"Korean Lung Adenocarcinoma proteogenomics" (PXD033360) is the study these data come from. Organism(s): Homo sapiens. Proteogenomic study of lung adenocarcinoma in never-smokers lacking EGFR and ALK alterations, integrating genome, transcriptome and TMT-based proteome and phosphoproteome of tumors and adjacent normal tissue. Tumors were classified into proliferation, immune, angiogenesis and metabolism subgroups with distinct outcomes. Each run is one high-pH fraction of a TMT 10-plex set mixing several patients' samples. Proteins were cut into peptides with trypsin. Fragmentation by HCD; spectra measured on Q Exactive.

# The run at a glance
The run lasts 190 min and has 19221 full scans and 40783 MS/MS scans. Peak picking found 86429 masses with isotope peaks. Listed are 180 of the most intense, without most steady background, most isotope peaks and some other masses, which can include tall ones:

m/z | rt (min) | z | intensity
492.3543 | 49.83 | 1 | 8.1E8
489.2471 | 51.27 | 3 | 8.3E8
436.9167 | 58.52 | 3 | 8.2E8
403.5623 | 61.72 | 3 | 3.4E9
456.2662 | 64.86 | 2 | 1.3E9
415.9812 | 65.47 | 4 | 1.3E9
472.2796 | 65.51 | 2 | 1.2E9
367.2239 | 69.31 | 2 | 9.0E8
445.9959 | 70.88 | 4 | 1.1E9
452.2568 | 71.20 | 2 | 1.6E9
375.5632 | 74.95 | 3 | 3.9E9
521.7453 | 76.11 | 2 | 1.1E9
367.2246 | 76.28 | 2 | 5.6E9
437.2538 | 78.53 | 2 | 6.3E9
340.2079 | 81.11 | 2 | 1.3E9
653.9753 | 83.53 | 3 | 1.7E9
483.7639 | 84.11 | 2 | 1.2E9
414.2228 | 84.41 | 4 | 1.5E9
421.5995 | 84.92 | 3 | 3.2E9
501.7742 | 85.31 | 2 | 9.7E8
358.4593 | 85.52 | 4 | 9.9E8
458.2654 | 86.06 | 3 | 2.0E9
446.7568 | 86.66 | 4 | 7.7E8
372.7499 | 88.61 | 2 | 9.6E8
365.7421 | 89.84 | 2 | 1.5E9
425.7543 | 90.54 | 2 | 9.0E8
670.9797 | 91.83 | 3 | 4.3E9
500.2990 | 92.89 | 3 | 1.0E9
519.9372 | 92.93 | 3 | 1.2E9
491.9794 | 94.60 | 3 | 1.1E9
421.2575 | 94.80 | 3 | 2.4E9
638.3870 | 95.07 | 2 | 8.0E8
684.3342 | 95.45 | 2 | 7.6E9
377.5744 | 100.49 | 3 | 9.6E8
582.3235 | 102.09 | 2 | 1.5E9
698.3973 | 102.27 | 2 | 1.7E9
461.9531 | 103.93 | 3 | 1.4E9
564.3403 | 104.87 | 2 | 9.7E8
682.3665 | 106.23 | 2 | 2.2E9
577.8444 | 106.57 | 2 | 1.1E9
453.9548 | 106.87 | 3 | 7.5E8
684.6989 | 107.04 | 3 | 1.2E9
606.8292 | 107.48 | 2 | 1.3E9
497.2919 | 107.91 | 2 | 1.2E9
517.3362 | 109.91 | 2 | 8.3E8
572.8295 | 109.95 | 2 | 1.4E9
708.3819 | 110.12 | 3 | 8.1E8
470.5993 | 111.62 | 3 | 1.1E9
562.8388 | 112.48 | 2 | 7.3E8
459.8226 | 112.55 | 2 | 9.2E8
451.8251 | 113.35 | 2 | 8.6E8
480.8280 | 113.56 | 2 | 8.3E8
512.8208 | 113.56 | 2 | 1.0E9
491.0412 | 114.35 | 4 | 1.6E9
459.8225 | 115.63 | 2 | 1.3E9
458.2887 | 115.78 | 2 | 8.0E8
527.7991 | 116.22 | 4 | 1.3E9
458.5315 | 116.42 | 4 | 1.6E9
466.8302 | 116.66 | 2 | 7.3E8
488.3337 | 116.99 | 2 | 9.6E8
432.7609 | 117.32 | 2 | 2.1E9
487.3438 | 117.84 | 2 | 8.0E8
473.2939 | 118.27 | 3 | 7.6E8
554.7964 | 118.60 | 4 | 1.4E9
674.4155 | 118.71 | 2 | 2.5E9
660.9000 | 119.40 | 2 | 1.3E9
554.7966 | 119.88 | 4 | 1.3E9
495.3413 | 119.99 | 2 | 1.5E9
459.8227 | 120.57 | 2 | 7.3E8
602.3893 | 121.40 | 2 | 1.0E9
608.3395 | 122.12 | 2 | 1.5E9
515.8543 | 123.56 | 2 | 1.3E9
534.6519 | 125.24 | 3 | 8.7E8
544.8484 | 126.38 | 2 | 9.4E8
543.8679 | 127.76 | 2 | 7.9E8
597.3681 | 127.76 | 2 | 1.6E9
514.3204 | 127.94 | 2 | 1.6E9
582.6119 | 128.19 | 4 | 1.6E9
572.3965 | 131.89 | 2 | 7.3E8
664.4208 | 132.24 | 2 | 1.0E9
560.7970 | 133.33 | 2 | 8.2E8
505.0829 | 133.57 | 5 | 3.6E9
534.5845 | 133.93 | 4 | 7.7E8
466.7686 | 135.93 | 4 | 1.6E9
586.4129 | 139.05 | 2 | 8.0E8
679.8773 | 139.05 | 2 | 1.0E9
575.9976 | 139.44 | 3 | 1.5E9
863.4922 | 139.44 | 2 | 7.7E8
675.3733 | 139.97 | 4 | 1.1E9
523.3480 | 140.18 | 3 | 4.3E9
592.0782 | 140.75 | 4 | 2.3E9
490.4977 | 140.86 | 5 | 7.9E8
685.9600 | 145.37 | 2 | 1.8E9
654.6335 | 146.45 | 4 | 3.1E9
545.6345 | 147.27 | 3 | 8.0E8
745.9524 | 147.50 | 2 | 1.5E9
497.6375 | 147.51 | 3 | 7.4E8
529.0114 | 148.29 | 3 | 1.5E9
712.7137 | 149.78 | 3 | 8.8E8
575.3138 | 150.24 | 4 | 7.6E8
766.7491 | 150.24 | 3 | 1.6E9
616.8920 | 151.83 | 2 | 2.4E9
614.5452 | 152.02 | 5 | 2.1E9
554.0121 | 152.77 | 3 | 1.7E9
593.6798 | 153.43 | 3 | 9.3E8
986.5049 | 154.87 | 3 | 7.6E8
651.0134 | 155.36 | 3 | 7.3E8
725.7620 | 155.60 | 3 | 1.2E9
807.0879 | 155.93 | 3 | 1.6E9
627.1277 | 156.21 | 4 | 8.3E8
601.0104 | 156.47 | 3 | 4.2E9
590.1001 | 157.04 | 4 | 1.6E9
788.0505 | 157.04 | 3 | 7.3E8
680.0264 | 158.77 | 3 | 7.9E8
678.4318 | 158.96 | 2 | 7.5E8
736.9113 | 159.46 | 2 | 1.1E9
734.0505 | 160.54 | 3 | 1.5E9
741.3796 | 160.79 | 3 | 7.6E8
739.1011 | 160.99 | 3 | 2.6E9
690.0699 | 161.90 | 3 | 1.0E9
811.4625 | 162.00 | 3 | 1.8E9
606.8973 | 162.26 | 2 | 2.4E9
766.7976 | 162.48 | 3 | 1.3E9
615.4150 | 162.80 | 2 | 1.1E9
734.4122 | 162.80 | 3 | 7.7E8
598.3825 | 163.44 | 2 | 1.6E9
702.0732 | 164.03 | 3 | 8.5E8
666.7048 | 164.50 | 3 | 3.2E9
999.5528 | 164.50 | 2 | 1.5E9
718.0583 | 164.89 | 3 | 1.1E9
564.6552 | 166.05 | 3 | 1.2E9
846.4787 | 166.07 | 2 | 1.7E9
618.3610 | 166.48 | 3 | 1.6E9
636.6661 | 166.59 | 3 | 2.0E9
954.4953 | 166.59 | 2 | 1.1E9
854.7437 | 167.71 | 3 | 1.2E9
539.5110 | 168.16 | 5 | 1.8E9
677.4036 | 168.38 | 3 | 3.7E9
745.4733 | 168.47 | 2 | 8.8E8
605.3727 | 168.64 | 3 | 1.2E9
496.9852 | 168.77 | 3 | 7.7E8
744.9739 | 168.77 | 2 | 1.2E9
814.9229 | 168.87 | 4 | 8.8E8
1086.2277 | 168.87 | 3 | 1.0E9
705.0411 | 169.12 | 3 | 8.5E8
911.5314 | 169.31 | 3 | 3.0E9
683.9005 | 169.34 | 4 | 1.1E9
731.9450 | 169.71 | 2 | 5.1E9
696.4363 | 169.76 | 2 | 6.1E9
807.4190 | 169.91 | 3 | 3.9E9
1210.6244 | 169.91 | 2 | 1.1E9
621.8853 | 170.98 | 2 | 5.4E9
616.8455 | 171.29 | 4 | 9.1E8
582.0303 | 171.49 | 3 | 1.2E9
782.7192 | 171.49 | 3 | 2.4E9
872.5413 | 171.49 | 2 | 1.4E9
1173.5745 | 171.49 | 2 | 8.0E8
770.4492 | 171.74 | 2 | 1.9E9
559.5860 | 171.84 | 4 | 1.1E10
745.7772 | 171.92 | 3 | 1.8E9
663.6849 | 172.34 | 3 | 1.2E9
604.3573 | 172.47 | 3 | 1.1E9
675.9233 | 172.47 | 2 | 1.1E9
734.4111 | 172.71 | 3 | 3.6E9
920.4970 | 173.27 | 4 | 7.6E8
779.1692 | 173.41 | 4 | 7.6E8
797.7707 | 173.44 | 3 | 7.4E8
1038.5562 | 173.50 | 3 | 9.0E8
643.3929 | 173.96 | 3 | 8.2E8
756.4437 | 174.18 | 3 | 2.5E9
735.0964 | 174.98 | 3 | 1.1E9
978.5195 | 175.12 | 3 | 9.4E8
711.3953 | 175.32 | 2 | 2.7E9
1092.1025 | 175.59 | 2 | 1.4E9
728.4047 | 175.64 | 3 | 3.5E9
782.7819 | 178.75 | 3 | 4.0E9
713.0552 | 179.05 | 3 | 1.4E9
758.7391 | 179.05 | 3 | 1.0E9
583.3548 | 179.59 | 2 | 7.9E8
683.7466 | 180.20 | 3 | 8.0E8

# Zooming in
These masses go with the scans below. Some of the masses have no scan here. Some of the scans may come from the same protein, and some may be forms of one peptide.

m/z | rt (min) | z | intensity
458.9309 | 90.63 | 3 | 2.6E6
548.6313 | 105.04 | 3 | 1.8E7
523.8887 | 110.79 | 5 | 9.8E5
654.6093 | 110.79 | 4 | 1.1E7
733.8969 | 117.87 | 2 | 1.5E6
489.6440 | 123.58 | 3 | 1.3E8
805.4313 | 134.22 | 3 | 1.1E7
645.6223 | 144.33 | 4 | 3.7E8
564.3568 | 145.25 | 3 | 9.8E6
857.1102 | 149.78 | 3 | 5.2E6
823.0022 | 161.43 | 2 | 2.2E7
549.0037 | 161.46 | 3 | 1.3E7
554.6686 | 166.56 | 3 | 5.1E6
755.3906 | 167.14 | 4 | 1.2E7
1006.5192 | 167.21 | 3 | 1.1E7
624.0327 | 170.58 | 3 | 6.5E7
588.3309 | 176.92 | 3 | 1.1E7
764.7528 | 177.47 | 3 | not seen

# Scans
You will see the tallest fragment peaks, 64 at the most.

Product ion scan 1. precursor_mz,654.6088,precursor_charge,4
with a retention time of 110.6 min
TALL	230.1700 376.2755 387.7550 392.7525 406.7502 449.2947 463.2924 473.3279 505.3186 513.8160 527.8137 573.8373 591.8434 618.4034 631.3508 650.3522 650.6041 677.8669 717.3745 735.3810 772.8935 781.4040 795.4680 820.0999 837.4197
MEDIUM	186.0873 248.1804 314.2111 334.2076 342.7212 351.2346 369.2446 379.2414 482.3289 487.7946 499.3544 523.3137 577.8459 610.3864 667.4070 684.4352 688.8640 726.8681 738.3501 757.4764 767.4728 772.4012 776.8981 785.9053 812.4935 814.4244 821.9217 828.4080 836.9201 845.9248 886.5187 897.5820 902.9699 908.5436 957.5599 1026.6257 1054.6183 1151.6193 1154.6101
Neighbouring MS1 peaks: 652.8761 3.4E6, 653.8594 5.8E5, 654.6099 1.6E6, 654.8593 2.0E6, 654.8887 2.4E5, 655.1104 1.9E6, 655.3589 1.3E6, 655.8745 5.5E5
Rank 1: [TMT6plex]-RLQGQLEQGDDTAAERLEK[TMT6plex] (99%)
Assigned peaks: [(573.8373, "y(8)^2"), (230.1700, "tag ion"), (406.7502, "b(5)^2"), (717.3745, "y(11)^2"), (735.3810, "b(11)^2"), (527.8137, "b(7)^2"), (376.2755, "y(1)"), (631.3508, "y(9)^2"), (795.4680, "b(5)-17"), (505.3186, "y(2)"), (837.4197, "y(13)-17^2"), (677.8669, "b(10)^2"), (618.4034, "y(3)"), (650.6041, "precursor-17^4+i"), (772.8935, "y(12)-17^2"), (650.3522, "precursor-17^4"), (463.2924, "b(6)^2"), (591.8434, "b(8)^2"), (781.4040, "y(12)^2"), (387.7550, "y(4)^2"), (812.4935, "b(5)"), (845.9248, "y(13)^2"), (610.3864, "b(3)-17"), (667.4070, "b(4)-17"), (523.3137, "y(7)^2"), (772.4012, "y(12)-18^2"), (785.9053, "b(12)^2"), (487.7946, "y(6)^2"), (482.3289, "b(2)-17"), (1054.6183, "b(7)"), (776.8981, "b(12)-18^2"), (836.9201, "y(13)-18^2"), (1026.6257, "a(7)"), (342.7212, "b(4)^2"), (684.4352, "b(4)"), (688.8640, "y(10)^2"), (186.0873, "int QG"), (499.3544, "b(2)"), (726.8681, "b(11)-17^2"), (757.4764, "y(4)-17"), (908.5436, "b(6)-17"), (379.2414, "y(4)-17^2"), (957.5599, "y(6)-17"), (886.5187, "y(5)-17"), (334.2076, "b(4)-17^2"), (314.2111, "b(3)^2")]

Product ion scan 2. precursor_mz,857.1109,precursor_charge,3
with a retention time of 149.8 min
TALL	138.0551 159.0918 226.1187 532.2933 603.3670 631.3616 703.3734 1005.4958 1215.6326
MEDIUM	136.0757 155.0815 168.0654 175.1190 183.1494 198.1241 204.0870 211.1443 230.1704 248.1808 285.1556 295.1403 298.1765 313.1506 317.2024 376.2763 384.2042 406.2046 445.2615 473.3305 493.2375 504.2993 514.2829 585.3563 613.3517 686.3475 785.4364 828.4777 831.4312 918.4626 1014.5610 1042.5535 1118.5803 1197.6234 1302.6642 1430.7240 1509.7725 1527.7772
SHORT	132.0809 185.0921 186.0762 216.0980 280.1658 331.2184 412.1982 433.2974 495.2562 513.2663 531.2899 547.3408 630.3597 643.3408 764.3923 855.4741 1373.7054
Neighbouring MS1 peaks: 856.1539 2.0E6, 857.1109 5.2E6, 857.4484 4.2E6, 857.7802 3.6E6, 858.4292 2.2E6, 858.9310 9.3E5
Rank 1: [TMT6plex]-SQSVPGAWPGASPLSSQPLSGSSR (99%)
Assigned peaks: [(631.3616, "b(4)"), (1215.6326, "y(12)"), (703.3734, "y(7)"), (532.2933, "b(3)"), (159.0918, "imm. W"), (226.1187, "int QP"), (603.3670, "a(4)"), (1005.4958, "y(10)"), (155.0815, "int PG"), (1042.5535, "b(8)"), (1527.7772, "y(16)"), (230.1704, "tag ion"), (785.4364, "b(6)"), (918.4626, "y(9)"), (295.1403, "int SQP-18"), (1302.6642, "y(13)"), (313.1506, "int SQP"), (613.3517, "b(4)-18"), (183.1494, "int PL-28"), (445.2615, "b(2)"), (1014.5610, "a(8)"), (1430.7240, "y(15)"), (493.2375, "y(5)"), (514.2829, "b(3)-18"), (211.1443, "int PL"), (298.1765, "int SPL"), (1118.5803, "y(11)"), (406.2046, "y(4)"), (175.1190, "y(1)"), (504.2993, "a(3)"), (831.4312, "y(8)"), (686.3475, "y(7)-17"), (317.2024, "b(1)"), (198.1241, "int QP-28"), (1197.6234, "y(12)-18"), (1509.7725, "y(16)-18"), (764.3923, "y(16)^2"), (412.1982, "int PGAW"), (216.0980, "int QS"), (1373.7054, "y(14)"), (185.0921, "int SP"), (280.1658, "int SPL-18"), (513.2663, "int PLSSQ")]

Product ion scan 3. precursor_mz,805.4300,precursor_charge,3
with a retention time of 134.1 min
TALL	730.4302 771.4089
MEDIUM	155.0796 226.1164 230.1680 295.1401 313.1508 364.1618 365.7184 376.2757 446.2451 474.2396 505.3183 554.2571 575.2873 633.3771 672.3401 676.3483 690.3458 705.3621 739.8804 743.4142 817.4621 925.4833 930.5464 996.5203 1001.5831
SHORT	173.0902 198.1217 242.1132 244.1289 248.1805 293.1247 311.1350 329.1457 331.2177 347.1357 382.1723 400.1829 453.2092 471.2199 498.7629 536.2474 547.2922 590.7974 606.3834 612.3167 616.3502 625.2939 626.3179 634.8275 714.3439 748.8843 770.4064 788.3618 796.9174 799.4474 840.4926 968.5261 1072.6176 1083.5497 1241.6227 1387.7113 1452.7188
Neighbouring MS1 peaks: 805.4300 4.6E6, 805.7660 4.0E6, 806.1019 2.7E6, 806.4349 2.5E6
Rank 1: [TMT6plex]-TDEPVPGASSATAALSPQEK[TMT6plex] (99%)
Assigned peaks: [(771.4089, "b(5)"), (730.4302, "y(4)"), (817.4621, "y(5)"), (743.4142, "a(5)"), (230.1680, "tag ion"), (376.2757, "y(1)"), (226.1164, "int PQ"), (575.2873, "b(3)"), (446.2451, "b(2)"), (505.3183, "y(2)"), (672.3401, "b(4)"), (996.5203, "b(8)"), (295.1401, "int SPQ-18"), (930.5464, "y(6)"), (633.3771, "y(3)"), (313.1508, "int SPQ"), (1001.5831, "y(7)"), (155.0796, "int PG"), (365.7184, "y(4)^2"), (925.4833, "b(7)"), (331.2177, "b(1)"), (616.3502, "y(3)-17"), (400.1829, "int PGASS"), (1083.5497, "b(9)"), (1072.6176, "y(8)"), (198.1217, "int PQ-28"), (173.0902, "int AT"), (244.1289, "int ATA"), (1241.6227, "b(11)"), (471.2199, "int PGASSA"), (799.4474, "y(5)-18"), (968.5261, "a(8)"), (547.2922, "a(3)")]

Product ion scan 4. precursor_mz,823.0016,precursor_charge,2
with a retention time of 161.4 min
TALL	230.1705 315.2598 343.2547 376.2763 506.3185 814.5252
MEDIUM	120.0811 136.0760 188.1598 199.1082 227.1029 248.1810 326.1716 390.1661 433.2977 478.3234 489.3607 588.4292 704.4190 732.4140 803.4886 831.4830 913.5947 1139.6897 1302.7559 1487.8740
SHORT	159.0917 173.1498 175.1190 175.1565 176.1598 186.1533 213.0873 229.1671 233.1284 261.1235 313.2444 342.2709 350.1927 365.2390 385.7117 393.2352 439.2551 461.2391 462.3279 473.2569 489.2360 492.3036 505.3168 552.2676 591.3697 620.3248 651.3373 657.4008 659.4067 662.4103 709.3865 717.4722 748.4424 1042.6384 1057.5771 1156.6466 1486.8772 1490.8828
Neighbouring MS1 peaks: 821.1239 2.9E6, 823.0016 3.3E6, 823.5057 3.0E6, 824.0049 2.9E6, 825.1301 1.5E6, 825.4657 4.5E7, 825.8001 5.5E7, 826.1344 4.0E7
Rank 1: [TMT6plex]-LYPEVPEVLK[TMT6plex] (99%)
Assigned peaks: [(230.1705, "tag ion"), (343.2547, "b(1)"), (814.5252, "y(5)"), (506.3185, "b(2)"), (376.2763, "y(1)"), (315.2598, "a(1)"), (732.4140, "b(4)"), (1139.6897, "y(8)"), (227.1029, "int PE"), (326.1716, "int PEV"), (489.3607, "y(2)"), (478.3234, "a(2)"), (588.4292, "y(3)"), (831.4830, "b(5)"), (803.4886, "a(5)"), (704.4190, "a(4)"), (913.5947, "y(6)"), (390.1661, "int YPE"), (136.0760, "imm. Y"), (199.1082, "int PE-28"), (1302.7559, "y(9)"), (1057.5771, "b(7)"), (261.1235, "int YP"), (439.2551, "int PEVL"), (1042.6384, "y(7)"), (717.4722, "y(4)"), (1156.6466, "b(8)"), (489.2360, "int YPEV"), (552.2676, "int PEVPE"), (651.3373, "int PEVPEV"), (233.1284, "int YP-28")]

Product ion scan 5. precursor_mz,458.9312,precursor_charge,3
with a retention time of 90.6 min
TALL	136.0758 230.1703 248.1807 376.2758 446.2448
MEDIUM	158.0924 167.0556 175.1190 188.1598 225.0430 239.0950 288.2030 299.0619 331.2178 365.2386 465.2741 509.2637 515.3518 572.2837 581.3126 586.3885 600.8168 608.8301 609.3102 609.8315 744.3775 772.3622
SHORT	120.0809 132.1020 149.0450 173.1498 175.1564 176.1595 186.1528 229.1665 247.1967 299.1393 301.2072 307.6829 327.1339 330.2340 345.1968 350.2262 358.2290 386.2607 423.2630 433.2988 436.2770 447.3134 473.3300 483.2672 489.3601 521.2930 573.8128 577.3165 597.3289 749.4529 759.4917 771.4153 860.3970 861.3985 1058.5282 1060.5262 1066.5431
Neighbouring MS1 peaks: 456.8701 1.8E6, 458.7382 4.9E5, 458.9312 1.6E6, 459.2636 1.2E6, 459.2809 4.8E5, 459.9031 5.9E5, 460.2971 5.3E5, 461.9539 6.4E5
Rank 1: [TMT6plex]-TDYYARK[TMT6plex] (95%)
Assigned peaks: [(230.1703, "tag ion"), (446.2448, "b(2)"), (136.0758, "imm. Y"), (376.2758, "y(1)"), (465.2741, "y(5)^2"), (609.3102, "b(3)"), (586.3885, "y(3)-17"), (515.3518, "y(2)-17"), (331.2178, "b(1)"), (581.3126, "a(3)"), (749.4529, "y(4)-17")]

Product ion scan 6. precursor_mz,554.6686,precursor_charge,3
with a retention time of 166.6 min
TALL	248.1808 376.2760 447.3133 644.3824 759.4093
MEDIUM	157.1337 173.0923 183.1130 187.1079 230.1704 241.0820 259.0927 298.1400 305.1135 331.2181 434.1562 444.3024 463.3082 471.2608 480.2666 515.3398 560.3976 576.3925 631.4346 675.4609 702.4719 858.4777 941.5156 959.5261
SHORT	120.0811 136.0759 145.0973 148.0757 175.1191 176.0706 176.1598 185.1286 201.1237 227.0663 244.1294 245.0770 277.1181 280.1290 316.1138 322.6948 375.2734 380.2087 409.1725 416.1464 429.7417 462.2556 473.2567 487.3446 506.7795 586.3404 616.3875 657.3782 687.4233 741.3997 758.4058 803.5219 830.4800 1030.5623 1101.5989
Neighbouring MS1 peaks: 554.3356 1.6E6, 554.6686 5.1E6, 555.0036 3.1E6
Rank 1: none found

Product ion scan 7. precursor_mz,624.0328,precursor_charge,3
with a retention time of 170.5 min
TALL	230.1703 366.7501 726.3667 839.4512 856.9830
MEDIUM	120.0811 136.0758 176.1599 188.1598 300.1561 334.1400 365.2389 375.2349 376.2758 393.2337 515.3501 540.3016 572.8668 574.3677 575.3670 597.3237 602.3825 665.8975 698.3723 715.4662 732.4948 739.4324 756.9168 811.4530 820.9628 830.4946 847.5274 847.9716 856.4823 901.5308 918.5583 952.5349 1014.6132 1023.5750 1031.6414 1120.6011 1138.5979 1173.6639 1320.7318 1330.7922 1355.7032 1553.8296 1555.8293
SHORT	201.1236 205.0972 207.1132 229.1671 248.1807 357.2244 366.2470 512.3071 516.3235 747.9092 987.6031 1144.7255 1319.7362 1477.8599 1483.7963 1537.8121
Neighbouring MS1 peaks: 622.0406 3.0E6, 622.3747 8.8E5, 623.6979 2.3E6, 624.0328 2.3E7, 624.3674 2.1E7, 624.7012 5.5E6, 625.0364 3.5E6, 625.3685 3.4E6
Rank 1: [TMT6plex]-YFGELLADLSRK[TMT6plex] (99%)
Assigned peaks: [(230.1703, "tag ion"), (366.7501, "y(4)^2"), (726.3667, "b(4)"), (839.4512, "b(5)"), (376.2758, "y(1)"), (1138.5979, "b(8)"), (393.2337, "b(1)"), (739.4324, "y(11)^2"), (602.3825, "y(3)-17"), (365.2389, "a(1)"), (918.5583, "y(6)"), (597.3237, "b(3)"), (901.5308, "y(6)-17"), (732.4948, "y(4)"), (698.3723, "a(4)"), (136.0758, "imm. Y"), (830.4946, "y(5)-17"), (952.5349, "b(6)"), (1031.6414, "y(7)"), (665.8975, "y(10)^2"), (715.4662, "y(4)-17"), (334.1400, "int FGE"), (540.3016, "b(2)"), (572.8668, "y(8)^2"), (300.1561, "int GEL"), (120.0811, "imm. F"), (515.3501, "y(2)-17"), (1330.7922, "y(10)"), (811.4530, "a(5)"), (1014.6132, "y(7)-17"), (847.5274, "y(5)"), (1023.5750, "b(7)"), (1144.7255, "y(8)"), (516.3235, "y(7)^2"), (201.1236, "int LS"), (205.0972, "int FG"), (357.2244, "int LSR"), (747.9092, "b(11)^2"), (1477.8599, "y(11)"), (512.3071, "a(2)")]

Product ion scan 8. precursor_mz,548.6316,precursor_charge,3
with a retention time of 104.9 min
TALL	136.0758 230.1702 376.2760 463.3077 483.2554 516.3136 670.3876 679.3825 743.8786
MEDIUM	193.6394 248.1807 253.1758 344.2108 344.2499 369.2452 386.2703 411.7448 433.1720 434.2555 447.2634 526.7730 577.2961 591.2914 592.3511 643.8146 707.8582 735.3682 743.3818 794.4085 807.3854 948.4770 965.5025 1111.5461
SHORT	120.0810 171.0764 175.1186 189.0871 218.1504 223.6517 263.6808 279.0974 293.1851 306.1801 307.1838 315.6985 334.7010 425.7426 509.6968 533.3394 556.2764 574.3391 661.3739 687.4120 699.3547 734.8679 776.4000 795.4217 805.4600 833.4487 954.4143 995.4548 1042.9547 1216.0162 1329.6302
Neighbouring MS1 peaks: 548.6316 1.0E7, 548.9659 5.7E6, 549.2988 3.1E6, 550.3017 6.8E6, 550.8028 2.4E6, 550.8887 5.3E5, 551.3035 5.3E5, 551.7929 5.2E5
Rank 1: [TMT6plex]-RFPGYDSESK[TMT6plex] (99%)
Assigned peaks: [(483.2554, "b(6)^2"), (463.3077, "y(2)"), (230.1702, "tag ion"), (679.3825, "y(4)"), (670.3876, "b(4)-17"), (136.0758, "imm. Y"), (516.3136, "b(2)-17"), (376.2760, "y(1)"), (592.3511, "y(3)"), (794.4085, "y(5)"), (193.6394, "b(1)^2"), (386.2703, "b(1)"), (344.2108, "b(4)^2"), (948.4770, "b(6)-17"), (526.7730, "b(7)^2"), (1111.5461, "y(8)"), (965.5025, "b(6)"), (433.1720, "int PGYD"), (591.2914, "b(8)^2"), (776.4000, "y(5)-18"), (661.3739, "y(4)-18"), (833.4487, "b(5)-17"), (687.4120, "b(4)"), (556.2764, "y(8)^2"), (279.0974, "int YD"), (307.1838, "b(3)-17^2"), (315.6985, "b(3)^2"), (574.3391, "y(3)-18"), (533.3394, "b(2)"), (120.0810, "imm. F"), (425.7426, "b(5)^2")]

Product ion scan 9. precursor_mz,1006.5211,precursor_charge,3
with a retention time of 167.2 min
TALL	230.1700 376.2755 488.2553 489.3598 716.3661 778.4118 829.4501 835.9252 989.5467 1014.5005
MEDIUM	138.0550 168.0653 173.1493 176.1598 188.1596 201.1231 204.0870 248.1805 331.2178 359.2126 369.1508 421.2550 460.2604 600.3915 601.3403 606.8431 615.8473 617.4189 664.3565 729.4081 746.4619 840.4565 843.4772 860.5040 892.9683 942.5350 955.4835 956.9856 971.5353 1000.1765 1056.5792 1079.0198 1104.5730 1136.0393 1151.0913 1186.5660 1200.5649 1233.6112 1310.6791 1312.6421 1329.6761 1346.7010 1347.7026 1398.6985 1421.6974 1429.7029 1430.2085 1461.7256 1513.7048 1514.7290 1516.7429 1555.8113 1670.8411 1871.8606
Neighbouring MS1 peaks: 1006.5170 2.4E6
Rank 1: [TMT6plex]-EEIDLLNRDLDDIEDENEQLK[TMT6plex] via the M+1 peak (99%)
Assigned peaks: [(716.3661, "b(4)"), (230.1700, "tag ion"), (376.2755, "y(1)"), (835.9252, "b(12)^2"), (778.4118, "b(11)^2"), (829.4501, "b(5)"), (489.3598, "y(2)"), (488.2553, "b(2)"), (989.5467, "y(6)"), (1014.5005, "b(15)^2"), (359.2126, "b(1)"), (664.3565, "b(9)^2"), (617.4189, "y(3)"), (1347.7026, "y(9)+i"), (1346.7010, "y(9)"), (942.5350, "b(6)"), (1461.7256, "y(10)"), (331.2178, "a(1)"), (1104.5730, "y(7)"), (601.3403, "b(3)"), (1233.6112, "y(8)"), (1151.0913, "y(17)^2"), (460.2604, "a(2)"), (860.5040, "y(5)"), (956.9856, "b(14)^2"), (746.4619, "y(4)"), (1670.8411, "b(12)"), (1056.5792, "b(7)"), (600.3915, "y(3)-17"), (1329.6761, "y(20)^2"), (1200.5649, "b(18)^2"), (1136.0393, "b(17)^2"), (1000.1765, "precursor-18^3"), (971.5353, "y(6)-18"), (1310.6791, "b(9)-17"), (606.8431, "b(8)^2"), (1555.8113, "b(11)"), (843.4772, "y(5)-17"), (1079.0198, "b(16)^2")]

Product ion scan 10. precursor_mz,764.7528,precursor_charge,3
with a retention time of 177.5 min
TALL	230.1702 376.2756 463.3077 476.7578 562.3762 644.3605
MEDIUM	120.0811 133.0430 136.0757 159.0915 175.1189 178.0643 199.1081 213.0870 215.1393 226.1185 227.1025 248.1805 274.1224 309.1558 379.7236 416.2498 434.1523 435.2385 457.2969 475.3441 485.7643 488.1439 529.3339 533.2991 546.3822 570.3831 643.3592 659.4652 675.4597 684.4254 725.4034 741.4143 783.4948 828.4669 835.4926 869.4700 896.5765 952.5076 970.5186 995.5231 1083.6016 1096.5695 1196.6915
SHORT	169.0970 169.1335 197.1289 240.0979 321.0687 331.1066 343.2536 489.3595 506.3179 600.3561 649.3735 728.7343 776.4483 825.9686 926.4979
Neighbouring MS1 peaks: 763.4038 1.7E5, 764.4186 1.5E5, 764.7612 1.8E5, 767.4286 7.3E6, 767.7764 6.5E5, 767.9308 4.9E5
Rank 1: [TMT6plex]-WLDPQTLLTC[Carbamidomethyl]C[Carbamidomethyl]LVSK[TMT6plex] (99%)
Assigned peaks: [(644.3605, "b(3)"), (463.3077, "y(2)"), (376.2756, "y(1)"), (230.1702, "tag ion"), (562.3762, "y(3)"), (952.5076, "b(6)-18"), (970.5186, "b(6)"), (675.4597, "y(4)"), (869.4700, "b(5)"), (1083.6016, "b(7)"), (226.1185, "int PQ"), (416.2498, "b(1)"), (835.4926, "y(5)"), (529.3339, "b(2)"), (1096.5695, "y(7)"), (995.5231, "y(6)"), (1196.6915, "b(8)"), (213.0870, "int DP"), (133.0430, "imm. C(cam)"), (434.1523, "int C[Carbamidomethyl]C[Carbamidomethyl]L"), (215.1393, "int TL"), (741.4143, "b(4)"), (159.0915, "imm. W"), (274.1224, "int C[Carbamidomethyl]L"), (321.0687, "int C[Carbamidomethyl]C[Carbamidomethyl]"), (197.1289, "int TL-18")]

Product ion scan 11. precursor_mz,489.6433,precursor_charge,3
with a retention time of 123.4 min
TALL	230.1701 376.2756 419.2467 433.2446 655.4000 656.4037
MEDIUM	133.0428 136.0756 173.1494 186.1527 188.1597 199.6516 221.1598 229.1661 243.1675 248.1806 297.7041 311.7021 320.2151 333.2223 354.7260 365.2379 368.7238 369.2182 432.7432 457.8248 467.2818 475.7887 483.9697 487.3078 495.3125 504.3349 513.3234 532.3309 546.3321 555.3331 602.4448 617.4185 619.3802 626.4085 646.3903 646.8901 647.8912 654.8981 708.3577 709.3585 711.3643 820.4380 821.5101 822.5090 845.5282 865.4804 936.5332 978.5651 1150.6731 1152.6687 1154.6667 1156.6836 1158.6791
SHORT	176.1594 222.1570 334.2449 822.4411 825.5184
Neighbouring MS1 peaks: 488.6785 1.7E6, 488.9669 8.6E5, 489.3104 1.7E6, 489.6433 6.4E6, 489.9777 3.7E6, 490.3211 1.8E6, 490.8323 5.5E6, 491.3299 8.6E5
Rank 1: none found

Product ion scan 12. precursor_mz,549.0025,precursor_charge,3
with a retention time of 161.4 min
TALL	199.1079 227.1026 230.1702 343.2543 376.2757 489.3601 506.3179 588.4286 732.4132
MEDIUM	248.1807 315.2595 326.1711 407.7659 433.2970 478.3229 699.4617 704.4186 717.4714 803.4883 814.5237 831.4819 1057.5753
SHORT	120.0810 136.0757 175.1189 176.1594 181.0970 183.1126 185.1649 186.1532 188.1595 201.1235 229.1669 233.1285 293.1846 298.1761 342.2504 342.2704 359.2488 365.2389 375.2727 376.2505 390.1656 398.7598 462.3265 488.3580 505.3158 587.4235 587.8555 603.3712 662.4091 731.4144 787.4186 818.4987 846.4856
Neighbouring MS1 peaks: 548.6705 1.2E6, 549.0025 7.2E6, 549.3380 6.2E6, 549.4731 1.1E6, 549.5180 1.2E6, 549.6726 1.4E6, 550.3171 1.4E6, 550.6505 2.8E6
Same neutral mass as scan 4, at another charge and at about the same time. The peaks in common include that scan's b(4), b(5), b(7), y(1), y(2), y(3), y(4) and y(5).
Rank 1: [TMT6plex]-LYPEVPEVLK[TMT6plex] (99%)
Assigned peaks: [(732.4132, "b(4)"), (506.3179, "b(2)"), (376.2757, "y(1)"), (489.3601, "y(2)"), (227.1026, "int PE"), (588.4286, "y(3)"), (343.2543, "b(1)"), (230.1702, "tag ion"), (199.1079, "int PE-28"), (704.4186, "a(4)"), (717.4714, "y(4)"), (814.5237, "y(5)"), (315.2595, "a(1)"), (831.4819, "b(5)"), (326.1711, "int PEV"), (803.4883, "a(5)"), (478.3229, "a(2)"), (699.4617, "y(4)-18"), (407.7659, "y(5)^2"), (1057.5753, "b(7)"), (136.0757, "imm. Y"), (398.7598, "y(5)-18^2"), (603.3712, "b(3)"), (390.1656, "int YPE"), (359.2488, "y(1)-17")]

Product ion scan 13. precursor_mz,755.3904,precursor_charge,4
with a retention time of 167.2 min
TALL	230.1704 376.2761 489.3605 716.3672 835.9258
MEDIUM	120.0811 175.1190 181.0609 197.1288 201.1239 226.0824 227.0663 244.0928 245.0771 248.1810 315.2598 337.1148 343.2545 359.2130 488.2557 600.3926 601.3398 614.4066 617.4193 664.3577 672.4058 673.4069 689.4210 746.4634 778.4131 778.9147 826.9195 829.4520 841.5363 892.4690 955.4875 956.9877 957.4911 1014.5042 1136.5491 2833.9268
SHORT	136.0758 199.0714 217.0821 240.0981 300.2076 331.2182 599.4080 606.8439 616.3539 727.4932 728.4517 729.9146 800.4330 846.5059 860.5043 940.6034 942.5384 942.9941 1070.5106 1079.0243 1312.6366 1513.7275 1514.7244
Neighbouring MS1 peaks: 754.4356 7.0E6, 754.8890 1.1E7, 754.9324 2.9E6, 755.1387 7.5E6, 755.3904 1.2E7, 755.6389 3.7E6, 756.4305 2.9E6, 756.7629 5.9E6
Rank 1: [TMT6plex]-EEIDLLNRDLDDIEDENEQLK[TMT6plex] via the M+2 peak (99%)
Assigned peaks: [(376.2761, "y(1)"), (835.9258, "b(12)^2"), (489.3605, "y(2)"), (230.1704, "tag ion"), (716.3672, "b(4)"), (778.9147, "b(11)^2+i"), (778.4131, "b(11)^2"), (617.4193, "y(3)"), (1014.5042, "b(15)^2"), (957.4911, "b(14)^2+i"), (664.3577, "b(9)^2"), (600.3926, "y(3)-17"), (488.2557, "b(2)"), (829.4520, "b(5)"), (892.4690, "b(13)^2"), (226.0824, "int EN-18"), (227.0663, "int ED-18"), (956.9877, "b(14)^2"), (359.2130, "b(1)"), (245.0771, "int ED"), (244.0928, "int EN"), (601.3398, "b(3)"), (826.9195, "b(12)-18^2"), (746.4634, "y(4)"), (942.5384, "b(6)"), (1079.0243, "b(16)^2"), (1312.6366, "b(20)-17^2"), (217.0821, "int ED-28"), (728.4517, "y(4)-18"), (606.8439, "b(8)^2"), (599.4080, "y(3)-18"), (1070.5106, "b(16)-17^2"), (860.5043, "y(5)"), (331.2182, "a(1)")]

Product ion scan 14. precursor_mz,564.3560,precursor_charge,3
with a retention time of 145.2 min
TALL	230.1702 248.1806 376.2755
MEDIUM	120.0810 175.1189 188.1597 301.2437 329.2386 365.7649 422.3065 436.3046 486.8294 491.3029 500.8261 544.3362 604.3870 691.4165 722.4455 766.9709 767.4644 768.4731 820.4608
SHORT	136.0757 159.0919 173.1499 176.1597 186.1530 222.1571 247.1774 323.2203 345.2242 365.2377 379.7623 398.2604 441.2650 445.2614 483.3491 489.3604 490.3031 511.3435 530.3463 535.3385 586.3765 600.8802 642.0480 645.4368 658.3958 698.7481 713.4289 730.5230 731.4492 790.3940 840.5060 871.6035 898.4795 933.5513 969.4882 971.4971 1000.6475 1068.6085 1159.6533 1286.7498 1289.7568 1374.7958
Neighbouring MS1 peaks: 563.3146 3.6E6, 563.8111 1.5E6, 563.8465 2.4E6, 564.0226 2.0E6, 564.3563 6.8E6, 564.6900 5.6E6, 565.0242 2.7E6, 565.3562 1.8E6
Rank 1: [TMT6plex]-K[TMT6plex]QRESIDK[TMT6plex] (45%) or something unlisted (55%)
Assigned peaks: [(230.1702, "tag ion"), (376.2755, "y(1)"), (491.3029, "y(2)"), (500.8261, "b(4)^2"), (691.4165, "y(4)"), (544.3362, "b(5)^2"), (820.4608, "y(5)"), (436.3046, "b(3)^2"), (604.3870, "y(3)"), (1000.6475, "b(4)"), (658.3958, "b(7)^2"), (535.3385, "b(5)-18^2"), (600.8802, "b(6)^2"), (871.6035, "b(3)"), (586.3765, "y(3)-18")]

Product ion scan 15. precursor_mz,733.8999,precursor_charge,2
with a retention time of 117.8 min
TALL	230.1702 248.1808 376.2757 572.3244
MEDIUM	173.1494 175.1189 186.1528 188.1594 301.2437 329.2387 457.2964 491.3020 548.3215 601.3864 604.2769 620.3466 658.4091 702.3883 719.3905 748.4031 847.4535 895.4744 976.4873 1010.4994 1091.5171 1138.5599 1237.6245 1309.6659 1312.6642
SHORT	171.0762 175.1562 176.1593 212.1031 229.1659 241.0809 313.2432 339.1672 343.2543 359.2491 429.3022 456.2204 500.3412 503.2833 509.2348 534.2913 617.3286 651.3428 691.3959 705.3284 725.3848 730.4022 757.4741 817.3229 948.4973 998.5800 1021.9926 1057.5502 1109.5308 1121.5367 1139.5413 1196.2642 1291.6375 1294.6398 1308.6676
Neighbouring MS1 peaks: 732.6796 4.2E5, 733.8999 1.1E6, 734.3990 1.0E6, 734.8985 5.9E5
Rank 1: [TMT6plex]-VQDFQEDK[TMT6plex] (99%)
Assigned peaks: [(230.1702, "tag ion"), (376.2757, "y(1)"), (572.3244, "b(3)"), (329.2387, "b(1)"), (301.2437, "a(1)"), (895.4744, "y(5)"), (1091.5171, "b(7)"), (457.2964, "b(2)"), (491.3020, "y(2)"), (847.4535, "b(5)"), (620.3466, "y(3)"), (719.3905, "b(4)"), (976.4873, "b(6)"), (1010.4994, "y(6)"), (748.4031, "y(4)"), (1138.5599, "y(7)"), (1121.5367, "y(7)-17"), (730.4022, "y(4)-18"), (691.3959, "a(4)"), (359.2491, "y(1)-17"), (725.3848, "precursor-17^2"), (948.4973, "a(6)"), (429.3022, "a(2)")]

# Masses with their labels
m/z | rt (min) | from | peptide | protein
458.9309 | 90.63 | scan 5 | [TMT6plex]-TDYYARK[TMT6plex] | RPL5
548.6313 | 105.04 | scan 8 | [TMT6plex]-RFPGYDSESK[TMT6plex] | RPL5
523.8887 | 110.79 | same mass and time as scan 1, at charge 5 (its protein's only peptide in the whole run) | [TMT6plex]-RLQGQLEQGDDTAAERLEK[TMT6plex] | ABCF1 (rests on one peptide)
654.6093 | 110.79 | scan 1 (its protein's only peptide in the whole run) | [TMT6plex]-RLQGQLEQGDDTAAERLEK[TMT6plex] | ABCF1 (rests on one peptide)
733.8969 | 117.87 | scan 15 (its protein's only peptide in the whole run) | [TMT6plex]-VQDFQEDK[TMT6plex] | PHYH (rests on one peptide)
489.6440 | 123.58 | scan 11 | unassigned | -
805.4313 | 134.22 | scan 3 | [TMT6plex]-TDEPVPGASSATAALSPQEK[TMT6plex] | TNS1
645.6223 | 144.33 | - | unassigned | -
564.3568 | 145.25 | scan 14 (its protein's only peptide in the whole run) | [TMT6plex]-K[TMT6plex]QRESIDK[TMT6plex] (only a guess) | EFCAB5, if the peptide is right (rests on one peptide)
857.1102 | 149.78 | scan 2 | [TMT6plex]-SQSVPGAWPGASPLSSQPLSGSSR | TNS1
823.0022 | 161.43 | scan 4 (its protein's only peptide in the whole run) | [TMT6plex]-LYPEVPEVLK[TMT6plex] | MDP1 (rests on one peptide)
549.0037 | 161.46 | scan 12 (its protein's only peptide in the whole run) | [TMT6plex]-LYPEVPEVLK[TMT6plex] | MDP1 (rests on one peptide)
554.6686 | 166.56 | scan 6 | unassigned | -
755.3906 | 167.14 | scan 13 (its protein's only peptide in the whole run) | [TMT6plex]-EEIDLLNRDLDDIEDENEQLK[TMT6plex] via the M+2 peak | PAWR (rests on one peptide)
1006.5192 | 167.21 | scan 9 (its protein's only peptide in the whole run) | [TMT6plex]-EEIDLLNRDLDDIEDENEQLK[TMT6plex] via the M+1 peak | PAWR (rests on one peptide)
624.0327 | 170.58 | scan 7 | [TMT6plex]-YFGELLADLSRK[TMT6plex] | POF1B
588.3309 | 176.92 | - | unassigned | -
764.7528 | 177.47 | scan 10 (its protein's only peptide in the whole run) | [TMT6plex]-WLDPQTLLTC[Carbamidomethyl]C[Carbamidomethyl]LVSK[TMT6plex] | FBXW2 (rests on one peptide)

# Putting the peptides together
- Scans 2 and 3: 2 peptides of Tensin-1 (TNS1, Q9HBL0). These scans cover residues 543-562 and 856-879 of its 1839 residues.
- Scans 5 and 8: 2 peptides of Large ribosomal subunit protein uL18 (RPL5, P46777). These scans cover residues 28-34 and 179-188 of its 297 residues.